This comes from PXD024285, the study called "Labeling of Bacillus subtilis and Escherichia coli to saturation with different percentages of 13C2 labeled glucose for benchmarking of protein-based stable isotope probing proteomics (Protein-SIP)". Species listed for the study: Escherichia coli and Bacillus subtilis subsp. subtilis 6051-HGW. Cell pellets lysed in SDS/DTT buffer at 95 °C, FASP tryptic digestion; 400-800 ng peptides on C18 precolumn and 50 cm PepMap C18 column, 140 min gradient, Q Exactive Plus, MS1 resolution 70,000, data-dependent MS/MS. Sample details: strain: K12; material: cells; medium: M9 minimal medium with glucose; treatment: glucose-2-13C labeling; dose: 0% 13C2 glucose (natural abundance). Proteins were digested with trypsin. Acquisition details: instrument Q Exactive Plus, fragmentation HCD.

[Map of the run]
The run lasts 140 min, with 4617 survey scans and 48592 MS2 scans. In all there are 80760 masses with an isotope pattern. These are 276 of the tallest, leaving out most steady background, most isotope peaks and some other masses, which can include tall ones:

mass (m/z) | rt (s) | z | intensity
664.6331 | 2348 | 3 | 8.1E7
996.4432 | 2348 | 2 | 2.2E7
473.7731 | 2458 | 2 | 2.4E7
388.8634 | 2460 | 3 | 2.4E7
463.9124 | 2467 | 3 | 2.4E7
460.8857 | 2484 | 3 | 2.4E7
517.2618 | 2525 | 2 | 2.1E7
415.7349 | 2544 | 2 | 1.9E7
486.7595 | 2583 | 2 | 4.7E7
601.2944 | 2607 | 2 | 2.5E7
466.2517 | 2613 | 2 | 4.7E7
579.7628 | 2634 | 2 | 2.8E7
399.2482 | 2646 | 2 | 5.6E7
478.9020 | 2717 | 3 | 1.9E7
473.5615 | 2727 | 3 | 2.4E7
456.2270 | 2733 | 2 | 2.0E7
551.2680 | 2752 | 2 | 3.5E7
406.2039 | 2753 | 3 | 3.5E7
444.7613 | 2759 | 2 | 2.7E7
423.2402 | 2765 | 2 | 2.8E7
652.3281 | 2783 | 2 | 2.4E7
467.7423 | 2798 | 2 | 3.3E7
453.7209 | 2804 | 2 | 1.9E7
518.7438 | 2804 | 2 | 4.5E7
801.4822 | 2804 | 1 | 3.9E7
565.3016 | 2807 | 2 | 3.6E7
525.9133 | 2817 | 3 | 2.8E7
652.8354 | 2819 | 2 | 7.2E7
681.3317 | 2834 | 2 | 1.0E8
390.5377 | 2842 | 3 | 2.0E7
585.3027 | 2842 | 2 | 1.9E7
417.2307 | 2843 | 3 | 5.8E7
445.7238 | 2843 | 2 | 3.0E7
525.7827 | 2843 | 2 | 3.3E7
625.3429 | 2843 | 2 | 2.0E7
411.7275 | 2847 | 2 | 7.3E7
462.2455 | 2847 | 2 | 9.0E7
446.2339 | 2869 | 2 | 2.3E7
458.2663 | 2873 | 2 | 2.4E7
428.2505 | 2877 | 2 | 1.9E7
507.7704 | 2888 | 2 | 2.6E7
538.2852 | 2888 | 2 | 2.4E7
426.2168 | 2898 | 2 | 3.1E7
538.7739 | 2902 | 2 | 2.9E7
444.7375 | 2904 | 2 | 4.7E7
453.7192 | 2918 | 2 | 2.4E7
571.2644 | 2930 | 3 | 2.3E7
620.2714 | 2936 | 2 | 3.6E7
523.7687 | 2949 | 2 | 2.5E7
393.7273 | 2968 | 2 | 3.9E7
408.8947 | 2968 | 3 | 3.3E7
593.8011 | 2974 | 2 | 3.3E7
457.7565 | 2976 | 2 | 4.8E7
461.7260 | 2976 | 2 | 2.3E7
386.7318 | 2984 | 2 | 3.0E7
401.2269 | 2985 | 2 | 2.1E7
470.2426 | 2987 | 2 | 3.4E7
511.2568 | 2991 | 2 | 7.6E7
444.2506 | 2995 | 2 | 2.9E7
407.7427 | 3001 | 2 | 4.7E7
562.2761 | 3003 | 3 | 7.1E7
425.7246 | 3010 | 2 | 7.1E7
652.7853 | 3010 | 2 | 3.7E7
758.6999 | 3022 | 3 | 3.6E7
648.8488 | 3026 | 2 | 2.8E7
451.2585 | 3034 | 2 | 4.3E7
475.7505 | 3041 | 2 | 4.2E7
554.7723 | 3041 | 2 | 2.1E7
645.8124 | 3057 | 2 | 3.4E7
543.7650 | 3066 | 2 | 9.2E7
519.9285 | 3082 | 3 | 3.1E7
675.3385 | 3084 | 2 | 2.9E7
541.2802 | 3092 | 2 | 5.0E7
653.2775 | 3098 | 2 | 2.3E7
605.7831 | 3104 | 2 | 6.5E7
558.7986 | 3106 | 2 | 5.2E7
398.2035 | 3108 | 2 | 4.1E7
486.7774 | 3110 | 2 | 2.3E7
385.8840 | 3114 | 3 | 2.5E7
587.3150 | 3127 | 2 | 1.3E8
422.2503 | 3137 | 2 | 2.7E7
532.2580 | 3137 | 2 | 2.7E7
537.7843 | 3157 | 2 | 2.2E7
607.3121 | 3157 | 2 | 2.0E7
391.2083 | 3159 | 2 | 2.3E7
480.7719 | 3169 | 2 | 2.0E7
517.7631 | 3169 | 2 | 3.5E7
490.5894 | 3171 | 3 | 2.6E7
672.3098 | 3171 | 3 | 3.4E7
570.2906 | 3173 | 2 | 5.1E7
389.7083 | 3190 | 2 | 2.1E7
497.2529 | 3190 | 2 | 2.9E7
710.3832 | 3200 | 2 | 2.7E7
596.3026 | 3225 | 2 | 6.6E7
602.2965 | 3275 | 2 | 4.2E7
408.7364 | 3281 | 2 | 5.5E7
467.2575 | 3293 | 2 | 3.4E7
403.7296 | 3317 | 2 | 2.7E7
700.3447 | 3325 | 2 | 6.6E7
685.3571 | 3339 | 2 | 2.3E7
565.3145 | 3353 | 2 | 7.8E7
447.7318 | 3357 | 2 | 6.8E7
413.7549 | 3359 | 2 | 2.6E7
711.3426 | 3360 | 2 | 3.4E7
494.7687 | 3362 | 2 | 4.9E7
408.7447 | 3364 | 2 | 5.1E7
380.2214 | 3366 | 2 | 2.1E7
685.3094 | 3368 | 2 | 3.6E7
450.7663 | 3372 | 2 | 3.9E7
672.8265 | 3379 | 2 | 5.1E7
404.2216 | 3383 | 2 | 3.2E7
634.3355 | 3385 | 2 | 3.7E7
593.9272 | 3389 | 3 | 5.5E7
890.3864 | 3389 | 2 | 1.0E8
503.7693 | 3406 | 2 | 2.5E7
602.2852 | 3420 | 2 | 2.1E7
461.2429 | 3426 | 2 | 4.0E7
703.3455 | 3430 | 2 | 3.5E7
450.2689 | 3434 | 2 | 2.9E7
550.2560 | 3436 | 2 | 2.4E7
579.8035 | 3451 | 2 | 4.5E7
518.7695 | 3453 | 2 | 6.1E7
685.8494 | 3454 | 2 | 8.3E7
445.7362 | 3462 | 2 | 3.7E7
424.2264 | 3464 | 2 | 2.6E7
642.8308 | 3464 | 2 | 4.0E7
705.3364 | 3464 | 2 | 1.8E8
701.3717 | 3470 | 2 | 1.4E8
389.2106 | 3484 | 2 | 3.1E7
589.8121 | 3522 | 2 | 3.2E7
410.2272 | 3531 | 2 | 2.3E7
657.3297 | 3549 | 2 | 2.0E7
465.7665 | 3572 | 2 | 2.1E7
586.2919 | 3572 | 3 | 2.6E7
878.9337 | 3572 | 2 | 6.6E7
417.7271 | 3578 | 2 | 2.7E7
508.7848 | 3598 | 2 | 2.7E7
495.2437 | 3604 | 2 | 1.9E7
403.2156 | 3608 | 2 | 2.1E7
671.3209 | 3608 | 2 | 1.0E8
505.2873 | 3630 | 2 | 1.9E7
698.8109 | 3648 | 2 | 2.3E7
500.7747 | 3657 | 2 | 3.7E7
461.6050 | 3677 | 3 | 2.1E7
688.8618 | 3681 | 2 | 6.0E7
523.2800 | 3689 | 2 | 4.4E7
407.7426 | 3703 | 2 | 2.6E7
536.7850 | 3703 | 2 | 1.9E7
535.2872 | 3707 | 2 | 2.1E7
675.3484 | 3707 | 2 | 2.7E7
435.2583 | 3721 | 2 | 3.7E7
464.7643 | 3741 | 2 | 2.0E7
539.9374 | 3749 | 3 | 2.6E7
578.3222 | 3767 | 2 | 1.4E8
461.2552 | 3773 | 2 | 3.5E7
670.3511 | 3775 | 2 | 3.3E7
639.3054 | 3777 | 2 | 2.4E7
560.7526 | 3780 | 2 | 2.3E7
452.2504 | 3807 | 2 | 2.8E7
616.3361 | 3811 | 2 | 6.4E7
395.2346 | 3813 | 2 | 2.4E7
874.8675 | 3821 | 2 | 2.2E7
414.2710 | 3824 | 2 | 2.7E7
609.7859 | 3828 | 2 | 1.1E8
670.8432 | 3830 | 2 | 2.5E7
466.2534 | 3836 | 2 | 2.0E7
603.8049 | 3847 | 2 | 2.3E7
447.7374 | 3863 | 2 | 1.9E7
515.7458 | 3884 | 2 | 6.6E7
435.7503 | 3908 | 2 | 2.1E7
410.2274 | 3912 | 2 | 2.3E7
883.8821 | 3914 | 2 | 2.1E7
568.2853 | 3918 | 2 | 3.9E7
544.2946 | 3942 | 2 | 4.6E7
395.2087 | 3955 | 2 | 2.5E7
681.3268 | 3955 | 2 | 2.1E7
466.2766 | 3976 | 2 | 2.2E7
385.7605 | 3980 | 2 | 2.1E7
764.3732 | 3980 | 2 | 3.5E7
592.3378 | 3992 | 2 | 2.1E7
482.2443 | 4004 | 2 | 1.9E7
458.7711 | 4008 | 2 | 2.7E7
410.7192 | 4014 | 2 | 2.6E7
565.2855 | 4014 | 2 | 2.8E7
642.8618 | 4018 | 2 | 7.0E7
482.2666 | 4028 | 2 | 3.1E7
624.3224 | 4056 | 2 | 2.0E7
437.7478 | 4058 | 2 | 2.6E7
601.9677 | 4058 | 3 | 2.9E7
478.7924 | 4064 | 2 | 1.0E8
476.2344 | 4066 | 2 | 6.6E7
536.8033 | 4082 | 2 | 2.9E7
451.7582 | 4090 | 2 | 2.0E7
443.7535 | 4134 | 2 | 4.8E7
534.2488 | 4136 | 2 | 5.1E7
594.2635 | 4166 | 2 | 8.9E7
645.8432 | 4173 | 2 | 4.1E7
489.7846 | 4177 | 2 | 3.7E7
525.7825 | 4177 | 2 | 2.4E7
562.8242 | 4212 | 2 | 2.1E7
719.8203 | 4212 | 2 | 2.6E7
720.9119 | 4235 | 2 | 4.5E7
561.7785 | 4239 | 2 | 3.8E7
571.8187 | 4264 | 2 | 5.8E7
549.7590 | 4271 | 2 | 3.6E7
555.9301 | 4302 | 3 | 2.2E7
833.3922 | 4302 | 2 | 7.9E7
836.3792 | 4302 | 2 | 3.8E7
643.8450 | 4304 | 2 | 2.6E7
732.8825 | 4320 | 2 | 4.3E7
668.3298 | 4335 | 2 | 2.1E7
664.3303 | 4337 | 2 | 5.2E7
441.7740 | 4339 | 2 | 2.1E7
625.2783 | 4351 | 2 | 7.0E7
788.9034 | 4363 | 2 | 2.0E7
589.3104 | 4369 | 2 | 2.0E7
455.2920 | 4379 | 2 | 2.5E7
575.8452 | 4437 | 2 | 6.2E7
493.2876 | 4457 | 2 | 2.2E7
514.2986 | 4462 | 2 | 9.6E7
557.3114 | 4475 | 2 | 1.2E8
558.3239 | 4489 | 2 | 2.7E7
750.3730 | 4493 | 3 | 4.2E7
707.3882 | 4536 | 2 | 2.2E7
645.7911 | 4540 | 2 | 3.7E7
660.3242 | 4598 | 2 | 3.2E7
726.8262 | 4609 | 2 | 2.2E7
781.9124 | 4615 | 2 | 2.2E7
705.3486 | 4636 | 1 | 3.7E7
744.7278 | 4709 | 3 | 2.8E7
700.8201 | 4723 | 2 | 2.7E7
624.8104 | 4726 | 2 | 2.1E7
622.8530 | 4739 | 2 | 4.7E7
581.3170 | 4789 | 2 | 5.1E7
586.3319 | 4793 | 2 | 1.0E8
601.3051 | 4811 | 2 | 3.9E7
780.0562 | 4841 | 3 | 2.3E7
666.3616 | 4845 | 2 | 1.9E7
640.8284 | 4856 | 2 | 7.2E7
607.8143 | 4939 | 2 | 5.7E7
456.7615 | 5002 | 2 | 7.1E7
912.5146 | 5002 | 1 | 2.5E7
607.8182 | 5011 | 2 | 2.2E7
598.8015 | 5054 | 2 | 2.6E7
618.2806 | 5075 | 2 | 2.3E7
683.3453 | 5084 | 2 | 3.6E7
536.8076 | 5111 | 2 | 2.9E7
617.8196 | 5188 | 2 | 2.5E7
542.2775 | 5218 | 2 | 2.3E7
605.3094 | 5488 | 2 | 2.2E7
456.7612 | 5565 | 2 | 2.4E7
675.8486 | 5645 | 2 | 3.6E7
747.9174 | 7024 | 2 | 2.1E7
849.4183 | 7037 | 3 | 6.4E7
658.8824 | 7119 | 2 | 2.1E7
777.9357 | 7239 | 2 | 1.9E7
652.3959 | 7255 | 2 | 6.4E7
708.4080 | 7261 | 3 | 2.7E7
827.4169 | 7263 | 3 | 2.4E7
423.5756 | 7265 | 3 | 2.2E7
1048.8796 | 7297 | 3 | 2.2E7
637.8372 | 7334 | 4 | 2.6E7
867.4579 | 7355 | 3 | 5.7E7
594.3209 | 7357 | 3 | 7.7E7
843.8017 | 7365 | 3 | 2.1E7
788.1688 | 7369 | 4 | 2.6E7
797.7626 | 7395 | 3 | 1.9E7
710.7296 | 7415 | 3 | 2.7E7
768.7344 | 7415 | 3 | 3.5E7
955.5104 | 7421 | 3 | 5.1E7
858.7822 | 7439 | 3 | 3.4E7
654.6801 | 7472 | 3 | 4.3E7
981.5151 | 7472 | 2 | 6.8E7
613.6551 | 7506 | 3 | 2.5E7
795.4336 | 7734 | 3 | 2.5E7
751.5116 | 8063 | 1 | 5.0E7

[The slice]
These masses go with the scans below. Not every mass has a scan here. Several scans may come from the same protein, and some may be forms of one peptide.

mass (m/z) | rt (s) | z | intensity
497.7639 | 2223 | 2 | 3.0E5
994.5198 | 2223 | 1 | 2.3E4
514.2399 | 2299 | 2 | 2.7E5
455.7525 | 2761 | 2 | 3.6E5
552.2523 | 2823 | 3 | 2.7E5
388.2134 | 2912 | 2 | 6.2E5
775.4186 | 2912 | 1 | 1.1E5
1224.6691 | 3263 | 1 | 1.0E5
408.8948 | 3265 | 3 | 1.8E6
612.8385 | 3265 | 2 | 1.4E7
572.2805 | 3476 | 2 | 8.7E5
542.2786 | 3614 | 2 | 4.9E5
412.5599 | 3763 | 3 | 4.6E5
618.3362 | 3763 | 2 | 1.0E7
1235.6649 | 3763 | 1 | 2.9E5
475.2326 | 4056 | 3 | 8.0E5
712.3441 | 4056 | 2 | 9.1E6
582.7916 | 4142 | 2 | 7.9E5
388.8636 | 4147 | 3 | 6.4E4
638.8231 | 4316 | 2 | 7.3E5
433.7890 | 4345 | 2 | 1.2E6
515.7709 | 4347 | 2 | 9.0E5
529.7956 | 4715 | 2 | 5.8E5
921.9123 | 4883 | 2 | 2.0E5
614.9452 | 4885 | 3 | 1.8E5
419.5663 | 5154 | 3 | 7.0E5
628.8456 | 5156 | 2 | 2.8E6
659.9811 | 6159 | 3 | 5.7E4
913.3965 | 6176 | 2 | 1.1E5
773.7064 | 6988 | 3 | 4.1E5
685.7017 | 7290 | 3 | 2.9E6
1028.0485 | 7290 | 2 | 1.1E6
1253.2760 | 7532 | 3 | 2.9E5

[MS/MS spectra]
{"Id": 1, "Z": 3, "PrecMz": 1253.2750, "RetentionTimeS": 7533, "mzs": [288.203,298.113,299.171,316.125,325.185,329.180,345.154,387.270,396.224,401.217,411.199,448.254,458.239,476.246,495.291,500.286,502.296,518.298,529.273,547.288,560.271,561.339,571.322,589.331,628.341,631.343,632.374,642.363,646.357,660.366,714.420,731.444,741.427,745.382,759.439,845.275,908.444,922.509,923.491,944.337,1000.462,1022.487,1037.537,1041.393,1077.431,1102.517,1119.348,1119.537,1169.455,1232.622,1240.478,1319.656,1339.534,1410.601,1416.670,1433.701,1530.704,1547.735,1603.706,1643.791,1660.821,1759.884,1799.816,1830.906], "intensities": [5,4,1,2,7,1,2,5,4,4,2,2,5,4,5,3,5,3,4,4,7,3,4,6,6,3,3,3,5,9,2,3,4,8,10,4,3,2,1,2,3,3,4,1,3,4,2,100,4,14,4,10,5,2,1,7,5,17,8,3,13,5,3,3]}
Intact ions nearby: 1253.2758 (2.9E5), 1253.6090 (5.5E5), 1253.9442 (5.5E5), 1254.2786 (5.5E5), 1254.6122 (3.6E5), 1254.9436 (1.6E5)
Putative peptide: AGISFLAVYDGSC[Carbamidomethyl]FDPVQAVINNSLPNYNEDVLR [very strong]
Annotation:
mz,ion
288.203,y2
298.113,int. NNS-H2O
299.171,int. VQA
316.125,int. NNS
325.185,int. PVQ
329.180,b4
387.270,y3
396.224,int. PVQA
448.254,a5
458.239,b5-H2O
476.246,b5
495.291,int. PVQAV
502.296,y4
560.271,y9++
561.339,a6
571.322,b6-H2O
589.331,b6
631.343,y5
632.374,a7
642.363,b7-H2O
660.366,b7
731.444,a8
741.427,b8-H2O
745.382,y6
759.439,b8
908.444,y7
922.509,b9
1022.487,y8
1037.537,b10
1102.517,y9-NH3
1119.537,y9
1232.622,y10
1319.656,y11
1416.670,y12-NH3
1433.701,y12
1530.704,y13-NH3
1547.735,y13
1603.706,b15
1643.791,y14-NH3
1660.821,y14
1759.884,y15
1799.816,b17
1830.906,y16

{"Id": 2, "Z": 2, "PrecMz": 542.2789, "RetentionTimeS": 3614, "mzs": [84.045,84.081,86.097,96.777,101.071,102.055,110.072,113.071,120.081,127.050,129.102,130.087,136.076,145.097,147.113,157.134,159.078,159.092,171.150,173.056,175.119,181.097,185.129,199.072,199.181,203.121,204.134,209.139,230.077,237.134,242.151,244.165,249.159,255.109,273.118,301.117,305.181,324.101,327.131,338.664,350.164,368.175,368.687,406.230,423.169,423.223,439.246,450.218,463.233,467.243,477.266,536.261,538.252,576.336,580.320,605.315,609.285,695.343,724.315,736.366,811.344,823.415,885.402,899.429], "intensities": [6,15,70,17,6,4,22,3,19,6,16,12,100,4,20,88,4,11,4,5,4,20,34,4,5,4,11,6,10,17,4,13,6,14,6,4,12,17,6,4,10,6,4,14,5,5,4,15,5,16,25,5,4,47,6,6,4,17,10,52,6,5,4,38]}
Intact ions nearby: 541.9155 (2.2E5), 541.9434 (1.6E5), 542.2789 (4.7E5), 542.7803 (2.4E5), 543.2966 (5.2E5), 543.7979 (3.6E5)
Putative peptide: ALYC[Carbamidomethyl]VATTGK [very strong]
Annotation:
mz,ion
84.081,imm. K-NH3
86.097,imm. L/I
129.102,y1-H2O
130.087,y1-NH3
136.076,imm. Y
147.113,y1
157.134,a2
159.078,int. TG
185.129,b2
204.134,y2
305.181,y3
324.101,int. YC[Carbamidomethyl]
368.687,y7++
406.230,y4
423.169,int. YC[Carbamidomethyl]V
450.218,y8++
477.266,y5
576.336,y6
736.366,y7
899.429,y8
Probably co-isolated: HVMVSTGTSDADFEK, charge 3, m/z 541.92; its peaks: b2 237.134, b3 368.175, y3 423.223, b4 467.243, y4 538.252, y5 609.285, y6 724.315, y7 811.344

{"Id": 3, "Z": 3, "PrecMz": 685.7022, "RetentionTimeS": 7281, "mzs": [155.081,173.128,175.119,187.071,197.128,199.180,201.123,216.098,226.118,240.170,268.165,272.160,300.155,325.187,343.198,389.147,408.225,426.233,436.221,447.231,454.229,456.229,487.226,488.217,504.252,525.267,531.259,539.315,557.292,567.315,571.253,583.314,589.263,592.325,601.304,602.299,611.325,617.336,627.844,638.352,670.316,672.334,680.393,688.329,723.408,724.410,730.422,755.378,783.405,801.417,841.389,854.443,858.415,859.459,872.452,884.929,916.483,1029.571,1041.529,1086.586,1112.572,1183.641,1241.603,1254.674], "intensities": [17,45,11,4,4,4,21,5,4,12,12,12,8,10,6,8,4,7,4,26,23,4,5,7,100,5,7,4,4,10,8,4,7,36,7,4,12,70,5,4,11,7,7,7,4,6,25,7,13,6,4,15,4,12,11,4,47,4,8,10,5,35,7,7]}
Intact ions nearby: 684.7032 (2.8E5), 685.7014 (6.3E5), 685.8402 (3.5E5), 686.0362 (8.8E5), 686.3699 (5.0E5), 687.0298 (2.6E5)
Putative peptide: TVAAMDVLAPGIGEIIGGSQR [very strong]
Annotation:
mz,ion
155.081,int. PG
173.128,a2
175.119,y1
187.071,int. GE
201.123,b2
216.098,int. SQ
226.118,int. APG
268.165,int. PGI
272.160,b3
300.155,int. IGE
325.187,b4-H2O
343.198,b4
389.147,int. AAMD
447.231,y4
454.229,int. PGIGE
456.229,b5-H2O
487.226,y5-NH3
504.252,y5
567.315,int. PGIGEI
571.253,b6-H2O
583.314,y12-H2O++
589.263,b6
592.325,y12++
617.336,y6
627.844,y13++
670.316,b7-H2O
688.329,b7
730.422,y7
783.405,b8-H2O
801.417,b8
854.443,b9-H2O
859.459,y8
872.452,b9
916.483,y9
1029.571,y10
1086.586,y11
1183.641,y12
1254.674,y13

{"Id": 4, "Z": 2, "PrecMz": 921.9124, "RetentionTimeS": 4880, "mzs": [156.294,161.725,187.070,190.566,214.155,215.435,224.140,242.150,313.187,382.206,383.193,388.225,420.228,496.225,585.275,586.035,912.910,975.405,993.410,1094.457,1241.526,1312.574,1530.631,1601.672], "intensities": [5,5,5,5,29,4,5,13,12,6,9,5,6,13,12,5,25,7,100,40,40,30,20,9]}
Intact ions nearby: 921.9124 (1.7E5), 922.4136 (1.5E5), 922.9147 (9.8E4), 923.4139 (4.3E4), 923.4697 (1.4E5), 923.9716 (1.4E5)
Putative peptide: QLASMAFTPC[Carbamidomethyl]GSQDMAK [strong]
Annotation:
mz,ion
214.155,a2
224.140,b2-H2O
242.150,b2
313.187,b3
382.206,b4-H2O
383.193,b4-NH3
585.275,b6-NH3
912.910,p-H2O++
975.405,y9-H2O
993.410,y9
1094.457,y10
1241.526,y11
1312.574,y12
1530.631,y14
1601.672,y15

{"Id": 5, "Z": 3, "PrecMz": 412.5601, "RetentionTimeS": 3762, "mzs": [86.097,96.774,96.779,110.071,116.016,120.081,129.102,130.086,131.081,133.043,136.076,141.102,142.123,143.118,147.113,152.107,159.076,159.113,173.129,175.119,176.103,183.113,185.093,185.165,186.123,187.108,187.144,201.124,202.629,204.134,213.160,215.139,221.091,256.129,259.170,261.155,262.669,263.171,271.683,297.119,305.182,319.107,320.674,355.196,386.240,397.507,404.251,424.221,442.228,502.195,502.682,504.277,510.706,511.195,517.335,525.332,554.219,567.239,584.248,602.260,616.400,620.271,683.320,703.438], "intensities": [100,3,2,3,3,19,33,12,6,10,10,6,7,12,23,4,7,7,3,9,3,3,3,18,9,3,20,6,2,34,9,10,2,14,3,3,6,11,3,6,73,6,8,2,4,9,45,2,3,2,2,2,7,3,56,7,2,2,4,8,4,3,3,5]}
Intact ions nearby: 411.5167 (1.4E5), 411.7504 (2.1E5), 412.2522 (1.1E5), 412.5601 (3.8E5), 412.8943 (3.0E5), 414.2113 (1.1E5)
Putative peptide: LTTGC[Carbamidomethyl]SVIVTGK [very strong]
Annotation:
mz,ion
86.097,imm. L/I
129.102,y1-H2O
130.086,y1-NH3
131.081,int. TG-CO
133.043,imm. C(cam)
147.113,y1
159.076,int. TG
173.129,int. VT-CO
183.113,int. VT-H2O
185.165,int. VI-CO
186.123,y2-H2O
187.108,y2-NH3
187.144,a2
201.124,int. VT
202.629,y4++
204.134,y2
213.160,int. VI
215.139,b2
259.170,y5++
305.182,y3
319.107,int. TGC[Carbamidomethyl]
355.196,b4-H2O
386.240,y4-H2O
404.251,y4
517.335,y5
602.260,b6-H2O
616.400,y6
620.271,b6
703.438,y7

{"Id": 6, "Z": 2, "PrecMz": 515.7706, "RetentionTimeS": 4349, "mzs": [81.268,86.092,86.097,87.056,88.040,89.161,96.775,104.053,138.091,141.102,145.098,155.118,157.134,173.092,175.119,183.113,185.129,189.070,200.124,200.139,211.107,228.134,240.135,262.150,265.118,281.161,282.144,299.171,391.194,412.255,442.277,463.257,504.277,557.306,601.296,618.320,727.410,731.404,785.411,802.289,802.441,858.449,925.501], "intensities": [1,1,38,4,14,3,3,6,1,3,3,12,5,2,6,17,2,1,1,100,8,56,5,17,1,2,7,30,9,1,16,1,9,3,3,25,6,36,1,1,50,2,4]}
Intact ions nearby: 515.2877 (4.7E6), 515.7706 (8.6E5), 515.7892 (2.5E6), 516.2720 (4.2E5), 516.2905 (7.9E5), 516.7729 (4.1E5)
Putative peptide: ATMGLDPGLR [very strong]
Annotation:
mz,ion
86.097,imm. L/I
88.040,imm. D
104.053,imm. M
145.098,a2
173.092,b2
175.119,y1
442.277,y4
557.306,y5
727.410,y7
858.449,y8
Probably co-isolated: NLALNIESR, charge 2, m/z 515.29; its peaks: b2 228.134, y2 262.150, b3 299.171, y3 391.194, b4 412.255, y4 504.277, y5 618.320, y6 731.404, y7 802.441

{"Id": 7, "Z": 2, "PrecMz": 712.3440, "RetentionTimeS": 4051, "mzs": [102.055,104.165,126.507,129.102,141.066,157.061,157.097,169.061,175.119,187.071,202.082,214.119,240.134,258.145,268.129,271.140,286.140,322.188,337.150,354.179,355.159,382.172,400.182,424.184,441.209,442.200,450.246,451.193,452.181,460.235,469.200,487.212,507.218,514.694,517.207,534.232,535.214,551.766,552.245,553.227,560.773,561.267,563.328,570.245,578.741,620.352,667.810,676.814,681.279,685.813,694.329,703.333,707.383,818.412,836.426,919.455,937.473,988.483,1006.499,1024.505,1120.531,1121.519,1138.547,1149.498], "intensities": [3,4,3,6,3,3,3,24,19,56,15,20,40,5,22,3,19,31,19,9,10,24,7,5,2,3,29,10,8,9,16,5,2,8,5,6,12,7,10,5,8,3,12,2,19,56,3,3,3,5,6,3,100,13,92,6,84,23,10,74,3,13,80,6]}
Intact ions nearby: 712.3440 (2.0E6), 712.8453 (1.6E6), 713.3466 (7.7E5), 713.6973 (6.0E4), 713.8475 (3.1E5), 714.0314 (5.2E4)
Putative peptide: EGVNSTESGLQFR [very strong]
Annotation:
mz,ion
102.055,a1
129.102,int. GV-CO
157.097,int. GV
169.061,b2-H2O
175.119,y1
187.071,b2
202.082,int. NS
214.119,int. VN
258.145,a3
268.129,b3-H2O
271.140,int. GVN
286.140,b3
322.188,y2
382.172,b4-H2O
400.182,b4
450.246,y3
460.235,y8-H2O++
469.200,b5-H2O
487.212,b5
560.773,y10-H2O++
561.267,y10-NH3++
563.328,y4
570.245,b6-H2O
620.352,y5
703.333,p-H2O++
707.383,y6
818.412,y7-H2O
836.426,y7
919.455,y8-H2O
937.473,y8
1006.499,y9-H2O
1024.505,y9
1120.531,y10-H2O
1121.519,y10-NH3
1138.547,y10

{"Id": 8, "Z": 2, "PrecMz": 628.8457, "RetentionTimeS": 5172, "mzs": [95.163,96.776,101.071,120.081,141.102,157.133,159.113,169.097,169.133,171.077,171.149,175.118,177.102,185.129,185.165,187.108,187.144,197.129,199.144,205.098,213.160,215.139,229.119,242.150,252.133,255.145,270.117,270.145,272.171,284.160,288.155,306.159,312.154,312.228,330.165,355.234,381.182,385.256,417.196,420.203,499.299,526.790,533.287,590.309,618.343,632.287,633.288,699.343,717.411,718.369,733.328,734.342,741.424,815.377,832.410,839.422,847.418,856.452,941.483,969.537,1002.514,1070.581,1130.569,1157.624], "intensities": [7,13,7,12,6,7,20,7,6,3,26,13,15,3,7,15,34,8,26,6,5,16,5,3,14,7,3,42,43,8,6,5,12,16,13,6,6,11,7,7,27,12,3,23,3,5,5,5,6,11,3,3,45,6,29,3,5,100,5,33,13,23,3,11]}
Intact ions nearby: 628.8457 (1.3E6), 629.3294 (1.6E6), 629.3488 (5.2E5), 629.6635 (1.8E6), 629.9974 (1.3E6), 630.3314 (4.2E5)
Putative peptide: VSTLDLENLPR [very strong]
Annotation:
mz,ion
159.113,a2
169.097,b2-H2O
175.118,y1
187.108,b2
187.144,int. TL-CO
197.129,int. TL-H2O
215.139,int. TL
229.119,int. LD
255.145,y2-NH3
270.145,b3-H2O
272.171,y2
288.155,b3
306.159,y5-NH3++
312.154,int. TLD-H2O
330.165,int. TLD
385.256,y3
417.196,int. STLD
499.299,y4
526.790,y9-H2O++
741.424,y6
839.422,y7-NH3
856.452,y7
969.537,y8
1070.581,y9
1157.624,y10
Probably co-isolated: VVIVGC[Carbamidomethyl]GAQGLNQGLNMR, charge 3, m/z 629.33; its peaks: b2 199.144, b3 312.228, y3 420.203, y4 533.287, y5 590.309, y6 718.369, y7 832.410, b10 941.483, y9 1002.514, y10 1130.569

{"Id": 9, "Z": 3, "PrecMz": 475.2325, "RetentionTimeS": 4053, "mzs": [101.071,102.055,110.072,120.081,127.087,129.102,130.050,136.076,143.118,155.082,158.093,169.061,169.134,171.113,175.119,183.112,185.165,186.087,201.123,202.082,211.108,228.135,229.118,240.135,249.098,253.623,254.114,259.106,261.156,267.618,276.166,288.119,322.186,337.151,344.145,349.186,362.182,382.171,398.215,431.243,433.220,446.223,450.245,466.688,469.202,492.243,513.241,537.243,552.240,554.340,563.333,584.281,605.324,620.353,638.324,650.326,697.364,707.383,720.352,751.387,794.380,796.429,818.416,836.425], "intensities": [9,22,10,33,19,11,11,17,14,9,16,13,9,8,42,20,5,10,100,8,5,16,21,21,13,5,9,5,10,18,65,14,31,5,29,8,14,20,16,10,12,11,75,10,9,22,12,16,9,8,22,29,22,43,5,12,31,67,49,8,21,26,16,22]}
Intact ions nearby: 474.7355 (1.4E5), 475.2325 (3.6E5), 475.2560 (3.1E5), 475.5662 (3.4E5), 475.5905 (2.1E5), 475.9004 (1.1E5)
Same neutral mass as scan 7, in a different charge state and at about the same time. The peaks in common include scan 7's y1, y2, y3, y4, y5, y6 and y7.
Putative peptide: EGVNSTESGLQFR [very strong]
Annotation:
mz,ion
101.071,imm. Q
102.055,a1
120.081,imm. F
158.093,y1-NH3
169.061,b2-H2O
175.119,y1
322.186,y2
382.171,b4-H2O
433.220,y3-NH3
450.245,y3
469.202,b5-H2O
563.333,y4
620.353,y5
707.383,y6
818.416,y7-H2O
836.425,y7
Probably co-isolated: LNADTLVIADHNK, charge 3, m/z 475.26; its peaks: b2 228.135, y2 261.156, y3 398.215, y4 513.241, y5 584.281, y6 697.364, y7 796.429

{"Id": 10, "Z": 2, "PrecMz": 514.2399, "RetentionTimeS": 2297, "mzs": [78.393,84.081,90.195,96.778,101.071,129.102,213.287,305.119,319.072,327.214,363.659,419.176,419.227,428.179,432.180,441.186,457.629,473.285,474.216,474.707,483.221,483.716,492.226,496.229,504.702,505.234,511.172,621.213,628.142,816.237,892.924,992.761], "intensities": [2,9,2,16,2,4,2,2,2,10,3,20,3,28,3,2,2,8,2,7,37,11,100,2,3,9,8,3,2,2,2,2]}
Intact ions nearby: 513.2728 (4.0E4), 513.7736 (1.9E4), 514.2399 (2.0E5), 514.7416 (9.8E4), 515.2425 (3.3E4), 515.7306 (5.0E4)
Putative peptide: unassigned

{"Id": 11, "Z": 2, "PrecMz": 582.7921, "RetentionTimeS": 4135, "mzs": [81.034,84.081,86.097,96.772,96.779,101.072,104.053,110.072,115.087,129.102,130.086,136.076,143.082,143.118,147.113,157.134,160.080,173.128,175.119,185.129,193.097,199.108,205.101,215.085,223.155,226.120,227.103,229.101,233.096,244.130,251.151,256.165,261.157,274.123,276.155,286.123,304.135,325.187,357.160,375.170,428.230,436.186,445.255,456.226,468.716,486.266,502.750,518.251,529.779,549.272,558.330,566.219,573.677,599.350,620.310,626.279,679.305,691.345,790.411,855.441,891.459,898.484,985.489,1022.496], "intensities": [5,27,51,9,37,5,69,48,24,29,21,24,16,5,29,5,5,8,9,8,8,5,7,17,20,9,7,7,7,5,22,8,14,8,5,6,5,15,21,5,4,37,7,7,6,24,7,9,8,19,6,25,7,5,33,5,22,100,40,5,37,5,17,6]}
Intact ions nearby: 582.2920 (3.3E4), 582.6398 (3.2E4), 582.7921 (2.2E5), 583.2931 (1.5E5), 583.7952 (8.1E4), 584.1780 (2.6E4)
Putative peptide: AAMTVAALC[Carbamidomethyl]EK [very strong]
Annotation:
mz,ion
84.081,imm. K-NH3
86.097,imm. L/I
104.053,imm. M
115.087,a2
129.102,y1-H2O
130.086,y1-NH3
143.082,b2
147.113,y1
157.134,int. AL-CO
185.129,int. AL
205.101,int. MT-CO
215.085,int. MT-H2O
233.096,int. MT
256.165,int. AAL
274.123,b3
276.155,y2
286.123,int. AMT-H2O
304.135,int. AMT
357.160,b4-H2O
375.170,b4
436.186,y3
456.226,b5-H2O
502.750,y9-H2O++
549.272,y4
620.310,y5
691.345,y6
790.411,y7
891.459,y8
1022.496,y9

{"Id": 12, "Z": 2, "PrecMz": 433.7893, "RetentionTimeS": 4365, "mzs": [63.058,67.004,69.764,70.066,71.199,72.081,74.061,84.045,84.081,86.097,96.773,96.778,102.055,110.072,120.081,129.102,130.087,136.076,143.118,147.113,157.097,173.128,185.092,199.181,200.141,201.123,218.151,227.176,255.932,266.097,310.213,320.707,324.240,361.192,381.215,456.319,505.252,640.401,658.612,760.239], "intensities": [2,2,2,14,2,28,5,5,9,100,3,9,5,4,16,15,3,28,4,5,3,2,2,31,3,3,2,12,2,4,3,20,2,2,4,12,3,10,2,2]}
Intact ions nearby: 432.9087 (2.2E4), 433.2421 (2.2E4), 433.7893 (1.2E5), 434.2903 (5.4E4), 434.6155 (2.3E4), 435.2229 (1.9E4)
Putative peptide: ILPSPVIK [moderate]
Annotation:
mz,ion
70.066,imm. P
72.081,imm. V
84.081,imm. K-NH3
86.097,imm. L/I
129.102,y1-H2O
130.087,y1-NH3
147.113,y1
157.097,int. PS-CO
185.092,int. PS
199.181,a2
227.176,b2
310.213,int. PVI
320.707,y6++
381.215,int. PSPV
456.319,y4
640.401,y6

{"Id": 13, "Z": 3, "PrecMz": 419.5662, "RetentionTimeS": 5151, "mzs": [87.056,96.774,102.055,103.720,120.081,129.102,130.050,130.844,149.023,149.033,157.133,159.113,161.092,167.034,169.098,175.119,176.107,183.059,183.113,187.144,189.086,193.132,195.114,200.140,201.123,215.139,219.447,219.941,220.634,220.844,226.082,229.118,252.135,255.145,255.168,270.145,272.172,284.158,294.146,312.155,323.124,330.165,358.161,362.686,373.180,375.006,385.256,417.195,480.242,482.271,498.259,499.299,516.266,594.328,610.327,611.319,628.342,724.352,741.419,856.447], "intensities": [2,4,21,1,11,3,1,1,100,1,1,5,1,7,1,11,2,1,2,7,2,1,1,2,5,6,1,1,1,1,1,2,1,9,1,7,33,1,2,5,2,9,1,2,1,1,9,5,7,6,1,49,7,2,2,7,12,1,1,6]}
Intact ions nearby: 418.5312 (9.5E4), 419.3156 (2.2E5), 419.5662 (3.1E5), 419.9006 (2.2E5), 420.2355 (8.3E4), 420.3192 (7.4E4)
The same neutral mass as scan 8, in a different charge state and at about the same time. The peaks in common include that scan's y1, y2, y3, y4, y6 and y7.
Putative peptide: VSTLDLENLPR [very strong]
Annotation:
mz,ion
87.056,imm. N
102.055,imm. E
159.113,a2
161.092,int. ST-CO
169.098,b2-H2O
175.119,y1
187.144,int. TL-CO
189.086,int. ST
193.132,y3++
201.123,int. LD-CO
215.139,int. TL
229.118,int. LD
255.145,y2-NH3
270.145,b3-H2O
272.172,y2
312.155,int. TLD-H2O
330.165,int. TLD
358.161,int. DLE
385.256,y3
417.195,int. STLD
482.271,y4-NH3
498.259,b5-H2O
499.299,y4
516.266,b5
610.327,y5-H2O
611.319,y5-NH3
628.342,y5
741.419,y6
856.447,y7

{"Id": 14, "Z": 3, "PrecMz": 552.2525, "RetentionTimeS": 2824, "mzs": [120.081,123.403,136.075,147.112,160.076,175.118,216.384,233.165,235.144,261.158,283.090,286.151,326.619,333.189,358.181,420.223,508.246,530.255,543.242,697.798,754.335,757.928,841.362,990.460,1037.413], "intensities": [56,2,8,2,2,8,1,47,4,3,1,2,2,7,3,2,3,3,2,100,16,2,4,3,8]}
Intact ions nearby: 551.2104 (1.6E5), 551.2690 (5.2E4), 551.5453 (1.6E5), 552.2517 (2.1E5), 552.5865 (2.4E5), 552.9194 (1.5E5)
Putative peptide: FISNRPC[Carbamidomethyl]ASC[Carbamidomethyl]EGTR [strong]
Annotation:
mz,ion
120.081,imm. F
175.118,y1
233.165,a2
261.158,b2
333.189,y3
358.181,int. SNR
508.246,b9-H2O++
697.798,y12++
754.335,y13++
1037.413,y9

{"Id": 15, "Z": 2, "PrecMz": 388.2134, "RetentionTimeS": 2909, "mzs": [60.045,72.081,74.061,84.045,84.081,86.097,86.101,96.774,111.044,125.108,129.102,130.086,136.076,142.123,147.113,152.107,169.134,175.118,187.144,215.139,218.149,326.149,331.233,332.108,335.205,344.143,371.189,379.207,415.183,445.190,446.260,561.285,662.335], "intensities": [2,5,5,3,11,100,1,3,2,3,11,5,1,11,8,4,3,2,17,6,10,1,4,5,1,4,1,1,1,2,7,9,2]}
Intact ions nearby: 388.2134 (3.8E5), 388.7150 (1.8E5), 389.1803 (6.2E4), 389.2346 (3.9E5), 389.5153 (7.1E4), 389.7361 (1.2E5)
Putative peptide: LTDDLAK [very strong]
Annotation:
mz,ion
74.061,imm. T
84.081,imm. K-NH3
86.097,imm. L/I
129.102,y1-H2O
130.086,y1-NH3
147.113,y1
187.144,a2
215.139,b2
218.149,y2
331.233,y3
332.108,int. TDD
344.143,int. DDL
379.207,p-H2O++
415.183,int. DDLA
445.190,b4
446.260,y4
561.285,y5
662.335,y6

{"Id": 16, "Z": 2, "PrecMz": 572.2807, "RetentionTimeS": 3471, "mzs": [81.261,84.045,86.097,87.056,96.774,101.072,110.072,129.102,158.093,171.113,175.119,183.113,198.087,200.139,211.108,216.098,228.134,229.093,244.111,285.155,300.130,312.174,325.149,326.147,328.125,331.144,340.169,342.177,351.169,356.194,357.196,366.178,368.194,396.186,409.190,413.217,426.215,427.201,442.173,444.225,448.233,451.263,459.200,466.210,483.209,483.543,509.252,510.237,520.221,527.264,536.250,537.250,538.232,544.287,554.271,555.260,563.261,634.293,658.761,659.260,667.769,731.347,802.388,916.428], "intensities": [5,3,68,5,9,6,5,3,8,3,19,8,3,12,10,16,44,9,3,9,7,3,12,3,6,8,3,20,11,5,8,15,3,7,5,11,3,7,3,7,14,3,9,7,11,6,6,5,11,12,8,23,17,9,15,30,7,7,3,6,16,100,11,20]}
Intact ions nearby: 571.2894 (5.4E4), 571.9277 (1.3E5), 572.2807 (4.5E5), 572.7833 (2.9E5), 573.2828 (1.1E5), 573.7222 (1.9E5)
Putative peptide: LNNAPADSWR [very strong]
Annotation:
mz,ion
86.097,imm. L/I
87.056,imm. N
158.093,y1-NH3
175.119,y1
200.139,a2
211.108,b2-NH3
228.134,b2
229.093,int. NN
300.130,int. NNA
325.149,b3-NH3
342.177,b3
366.178,y6++
396.186,b4-NH3
413.217,b4
448.233,y3
563.261,y4
634.293,y5
731.347,y6
802.388,y7
916.428,y8

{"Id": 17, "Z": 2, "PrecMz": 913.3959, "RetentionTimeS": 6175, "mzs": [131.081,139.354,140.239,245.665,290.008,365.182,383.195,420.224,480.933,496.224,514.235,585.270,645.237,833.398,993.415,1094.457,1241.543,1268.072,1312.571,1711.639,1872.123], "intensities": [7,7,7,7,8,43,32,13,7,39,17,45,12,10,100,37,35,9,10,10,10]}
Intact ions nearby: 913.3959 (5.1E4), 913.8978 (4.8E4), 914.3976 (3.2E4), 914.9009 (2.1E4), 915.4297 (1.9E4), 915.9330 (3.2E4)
Against scan 4, this peptide measures about 17.03 Da lighter. Shared peaks include scan 4's y9, y10, y11 and y12.
Putative peptide: [Gln->pyro-Glu]-QLASMAFTPC[Carbamidomethyl]GSQDMAK [strong]
Annotation:
mz,ion
365.182,b4-H2O
383.195,b4
496.224,b5-H2O
514.235,b5
585.270,b6
833.398,b8
993.415,y9
1094.457,y10
1241.543,y11
1312.571,y12

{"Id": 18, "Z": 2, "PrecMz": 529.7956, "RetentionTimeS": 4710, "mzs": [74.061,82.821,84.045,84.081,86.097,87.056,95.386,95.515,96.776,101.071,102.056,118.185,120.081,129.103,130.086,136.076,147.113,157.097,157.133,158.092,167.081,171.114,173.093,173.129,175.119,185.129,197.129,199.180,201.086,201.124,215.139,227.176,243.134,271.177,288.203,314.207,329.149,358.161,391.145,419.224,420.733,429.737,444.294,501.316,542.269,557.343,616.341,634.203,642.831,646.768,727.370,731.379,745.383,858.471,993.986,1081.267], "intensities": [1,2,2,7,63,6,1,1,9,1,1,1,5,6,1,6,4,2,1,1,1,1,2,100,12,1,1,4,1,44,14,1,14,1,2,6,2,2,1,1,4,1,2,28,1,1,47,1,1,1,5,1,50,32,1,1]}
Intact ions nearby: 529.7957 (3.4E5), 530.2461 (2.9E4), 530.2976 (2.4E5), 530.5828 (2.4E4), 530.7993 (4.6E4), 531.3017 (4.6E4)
Putative peptide: SLLEDGGVIR [very strong]
Annotation:
mz,ion
84.045,imm. E-H2O
86.097,imm. L/I
102.056,imm. E
129.103,int. GV-CO
157.097,int. GV
158.092,y1-NH3
173.129,a2
175.119,y1
199.180,int. LL-CO
201.124,b2
215.139,int. LE-CO
227.176,int. LL
243.134,int. LE
271.177,y2-NH3
288.203,y2
314.207,b3
329.149,int. DGGV
358.161,int. LED
420.733,y8-H2O++
429.737,y8++
444.294,y4
501.316,y5
616.341,y6
727.370,y7-H2O
745.383,y7
858.471,y8

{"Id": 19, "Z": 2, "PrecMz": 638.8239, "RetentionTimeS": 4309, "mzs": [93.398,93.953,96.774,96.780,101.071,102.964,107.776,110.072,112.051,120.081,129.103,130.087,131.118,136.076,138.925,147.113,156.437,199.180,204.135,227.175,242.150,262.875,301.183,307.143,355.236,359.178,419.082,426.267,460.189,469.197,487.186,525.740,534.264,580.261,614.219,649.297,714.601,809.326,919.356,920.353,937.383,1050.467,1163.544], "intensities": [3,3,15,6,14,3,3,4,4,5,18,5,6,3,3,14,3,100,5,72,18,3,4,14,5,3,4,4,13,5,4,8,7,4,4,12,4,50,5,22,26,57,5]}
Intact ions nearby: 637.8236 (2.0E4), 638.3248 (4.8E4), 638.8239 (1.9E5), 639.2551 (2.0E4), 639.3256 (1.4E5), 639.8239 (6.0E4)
Putative peptide: ILLQC[Carbamidomethyl]DNLC[Carbamidomethyl]K [very strong]
Annotation:
mz,ion
101.071,imm. Q
129.103,y1-H2O
130.087,y1-NH3
147.113,y1
199.180,a2
227.175,b2
242.150,int. LQ
307.143,y2
355.236,int. LLQ
460.189,y7-H2O++
469.197,y7++
525.740,y8++
534.264,y4
649.297,y5
809.326,y6
920.353,y7-NH3
937.383,y7
1050.467,y8
1163.544,y9

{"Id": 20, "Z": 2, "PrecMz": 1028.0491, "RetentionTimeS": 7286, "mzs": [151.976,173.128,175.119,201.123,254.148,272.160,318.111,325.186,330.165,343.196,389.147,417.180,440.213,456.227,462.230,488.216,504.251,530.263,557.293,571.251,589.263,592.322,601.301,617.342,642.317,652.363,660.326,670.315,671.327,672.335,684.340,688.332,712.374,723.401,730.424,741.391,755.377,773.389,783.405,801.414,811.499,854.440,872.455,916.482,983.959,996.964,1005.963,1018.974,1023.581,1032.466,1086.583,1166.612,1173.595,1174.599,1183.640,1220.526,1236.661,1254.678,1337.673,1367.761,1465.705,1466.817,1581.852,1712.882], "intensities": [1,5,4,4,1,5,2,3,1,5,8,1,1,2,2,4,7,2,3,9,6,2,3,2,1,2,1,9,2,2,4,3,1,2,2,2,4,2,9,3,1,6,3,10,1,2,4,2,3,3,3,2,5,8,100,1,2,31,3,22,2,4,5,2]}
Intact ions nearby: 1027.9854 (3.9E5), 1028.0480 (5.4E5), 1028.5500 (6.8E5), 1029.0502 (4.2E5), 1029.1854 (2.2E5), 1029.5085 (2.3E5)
The same neutral mass as scan 3, in a different charge state and at about the same time. Recurring here: scan 3's y1, y5, y7, y9, y11, y12, y12++ and y13.
Putative peptide: TVAAMDVLAPGIGEIIGGSQR [very strong]
Annotation:
mz,ion
173.128,a2
175.119,y1
201.123,b2
254.148,b3-H2O
272.160,b3
318.111,int. AMD
325.186,b4-H2O
343.196,b4
389.147,int. AAMD
417.180,int. AMDV
456.227,b5-H2O
504.251,y5
571.251,b6-H2O
589.263,b6
592.322,y12++
670.315,b7-H2O
688.332,b7
730.424,y7
783.405,b8-H2O
801.414,b8
854.440,b9-H2O
872.455,b9
916.482,y9
1086.583,y11
1166.612,y12-NH3
1183.640,y12
1236.661,y13-H2O
1254.678,y13
1367.761,y14
1466.817,y15
1581.852,y16
1712.882,y17

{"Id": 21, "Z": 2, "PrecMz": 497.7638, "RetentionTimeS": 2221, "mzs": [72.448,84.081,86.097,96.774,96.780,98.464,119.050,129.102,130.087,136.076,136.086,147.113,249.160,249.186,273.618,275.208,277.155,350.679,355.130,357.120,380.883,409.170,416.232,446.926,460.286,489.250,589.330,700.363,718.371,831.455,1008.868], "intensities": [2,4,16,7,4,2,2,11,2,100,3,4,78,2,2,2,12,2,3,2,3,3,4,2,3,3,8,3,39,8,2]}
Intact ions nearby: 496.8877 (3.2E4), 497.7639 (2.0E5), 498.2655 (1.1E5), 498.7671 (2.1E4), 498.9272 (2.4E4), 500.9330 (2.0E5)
Putative peptide: YLEENAKK [very strong]
Annotation:
mz,ion
84.081,imm. K-NH3
86.097,imm. L/I
129.102,y1-H2O
130.087,y1-NH3
136.076,imm. Y
147.113,y1
249.160,a2
275.208,y2
277.155,b2
416.232,y7++
460.286,y4
489.250,p-NH3++
589.330,y5
700.363,y6-H2O
718.371,y6
831.455,y7

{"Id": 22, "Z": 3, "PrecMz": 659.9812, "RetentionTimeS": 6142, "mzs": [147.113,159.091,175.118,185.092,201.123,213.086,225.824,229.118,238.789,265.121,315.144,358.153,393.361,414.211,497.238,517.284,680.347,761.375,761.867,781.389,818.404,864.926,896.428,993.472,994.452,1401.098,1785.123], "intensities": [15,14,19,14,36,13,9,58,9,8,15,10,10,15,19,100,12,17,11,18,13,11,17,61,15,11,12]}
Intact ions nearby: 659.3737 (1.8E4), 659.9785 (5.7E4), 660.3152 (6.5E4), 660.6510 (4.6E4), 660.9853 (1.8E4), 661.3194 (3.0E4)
Putative peptide: VEVAGWVEDPDTYPMAAK [strong]
Annotation:
mz,ion
147.113,y1
159.091,imm. W
185.092,int. DP-CO
201.123,a2
213.086,int. DP
229.118,b2
265.121,int. TY
315.144,int. AGW
414.211,int. VAGW
497.238,y9++
517.284,y5
680.347,y6
781.389,y7
896.428,y8
993.472,y9

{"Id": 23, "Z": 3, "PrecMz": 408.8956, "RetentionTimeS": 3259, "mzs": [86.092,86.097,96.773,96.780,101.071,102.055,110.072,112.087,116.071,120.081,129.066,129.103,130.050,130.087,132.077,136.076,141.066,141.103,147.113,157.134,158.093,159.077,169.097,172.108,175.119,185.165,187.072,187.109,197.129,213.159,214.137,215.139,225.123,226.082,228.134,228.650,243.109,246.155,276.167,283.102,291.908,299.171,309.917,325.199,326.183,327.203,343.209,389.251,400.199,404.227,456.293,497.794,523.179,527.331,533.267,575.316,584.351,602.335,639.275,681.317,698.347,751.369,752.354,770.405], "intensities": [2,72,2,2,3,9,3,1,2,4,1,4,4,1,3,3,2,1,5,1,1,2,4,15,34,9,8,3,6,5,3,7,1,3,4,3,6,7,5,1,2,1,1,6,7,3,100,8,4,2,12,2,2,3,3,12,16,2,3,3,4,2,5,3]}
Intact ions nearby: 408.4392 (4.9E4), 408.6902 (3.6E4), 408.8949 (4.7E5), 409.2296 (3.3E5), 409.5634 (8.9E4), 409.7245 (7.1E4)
Putative peptide: VINQGEGAIPAR [very strong]
Annotation:
mz,ion
86.097,imm. L/I
101.071,imm. Q
102.055,imm. E
112.087,imm. R-NH3
129.066,int. GA
141.103,int. PA-CO
158.093,y1-NH3
159.077,int. GE-CO
169.097,int. PA
172.108,y3++
175.119,y1
185.165,a2
187.072,int. GE
213.159,b2
228.134,int. IN
228.650,y4++
243.109,int. NQ
246.155,y2
325.199,y3-H2O
326.183,y3-NH3
327.203,b3
343.209,y3
456.293,y4
527.331,y5
584.351,y6
681.317,b7-NH3
698.347,b7
751.369,b8-H2O
752.354,b8-NH3

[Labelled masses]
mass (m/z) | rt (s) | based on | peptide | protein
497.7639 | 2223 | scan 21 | YLEENAKK | fklB
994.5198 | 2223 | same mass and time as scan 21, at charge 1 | YLEENAKK | fklB
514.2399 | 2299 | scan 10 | unknown | -
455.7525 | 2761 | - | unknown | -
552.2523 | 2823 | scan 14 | FISNRPC[Carbamidomethyl]ASC[Carbamidomethyl]EGTR | uvrA
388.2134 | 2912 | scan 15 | LTDDLAK | yhgF
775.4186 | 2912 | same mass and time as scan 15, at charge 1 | LTDDLAK | yhgF
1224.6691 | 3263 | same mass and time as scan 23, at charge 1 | VINQGEGAIPAR | fklB
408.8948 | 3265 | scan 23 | VINQGEGAIPAR | fklB
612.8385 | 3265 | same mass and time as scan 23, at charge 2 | VINQGEGAIPAR | fklB
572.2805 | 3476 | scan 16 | LNNAPADSWR | yhgF
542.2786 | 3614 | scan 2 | ALYC[Carbamidomethyl]VATTGK | rffG
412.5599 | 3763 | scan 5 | LTTGC[Carbamidomethyl]SVIVTGK | asnS
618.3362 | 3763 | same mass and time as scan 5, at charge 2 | LTTGC[Carbamidomethyl]SVIVTGK | asnS
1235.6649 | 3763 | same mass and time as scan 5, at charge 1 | LTTGC[Carbamidomethyl]SVIVTGK | asnS
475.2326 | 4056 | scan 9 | EGVNSTESGLQFR | fklB
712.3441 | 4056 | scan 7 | EGVNSTESGLQFR | fklB
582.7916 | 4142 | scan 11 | AAMTVAALC[Carbamidomethyl]EK | yhgF
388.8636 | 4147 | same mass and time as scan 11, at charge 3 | AAMTVAALC[Carbamidomethyl]EK | yhgF
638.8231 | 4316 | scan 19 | ILLQC[Carbamidomethyl]DNLC[Carbamidomethyl]K | lolD
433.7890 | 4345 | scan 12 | ILPSPVIK (uncertain) | rdgC, if the peptide is right
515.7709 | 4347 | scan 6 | ATMGLDPGLR | yhgF
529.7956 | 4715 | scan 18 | SLLEDGGVIR | rdgC
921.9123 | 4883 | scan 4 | QLASMAFTPC[Carbamidomethyl]GSQDMAK | rdgC
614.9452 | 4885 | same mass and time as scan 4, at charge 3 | QLASMAFTPC[Carbamidomethyl]GSQDMAK | rdgC
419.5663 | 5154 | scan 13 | VSTLDLENLPR | asnS
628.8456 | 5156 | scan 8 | VSTLDLENLPR | asnS
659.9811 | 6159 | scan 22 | VEVAGWVEDPDTYPMAAK | asnS
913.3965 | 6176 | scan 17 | [Gln->pyro-Glu]-QLASMAFTPC[Carbamidomethyl]GSQDMAK | rdgC
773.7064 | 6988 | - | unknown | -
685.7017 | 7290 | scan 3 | TVAAMDVLAPGIGEIIGGSQR | asnS
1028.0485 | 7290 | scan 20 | TVAAMDVLAPGIGEIIGGSQR | asnS
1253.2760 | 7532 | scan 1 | AGISFLAVYDGSC[Carbamidomethyl]FDPVQAVINNSLPNYNEDVLR | asnS

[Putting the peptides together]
- Scans 1, 3, 5, 8, 13, 20 and 22: 5 peptides of Asparagine--tRNA ligase (asnS, P0A8M0). These scans cover residues 34-79, 97-114, 179-189 and 376-396 of its 466 residues.
- Scans 4, 17 and 18: 2 peptides of Recombination-associated protein RdgC (rdgC, P36767). These scans cover residues 26-42 and 199-208 of its 303 residues. Scan 12 may belong here too.
- Scans 6, 11, 15 and 16: 4 peptides of Protein YhgF (yhgF, P46837). These scans cover residues 83-89, 266-275, 328-337 and 367-377 of its 773 residues.
- Scans 7, 9, 21 and 23: 3 peptides of FKBP-type 22 kDa peptidyl-prolyl cis-trans isomerase (fklB, P0A9L3). These scans cover residues 87-119 of its 206 residues.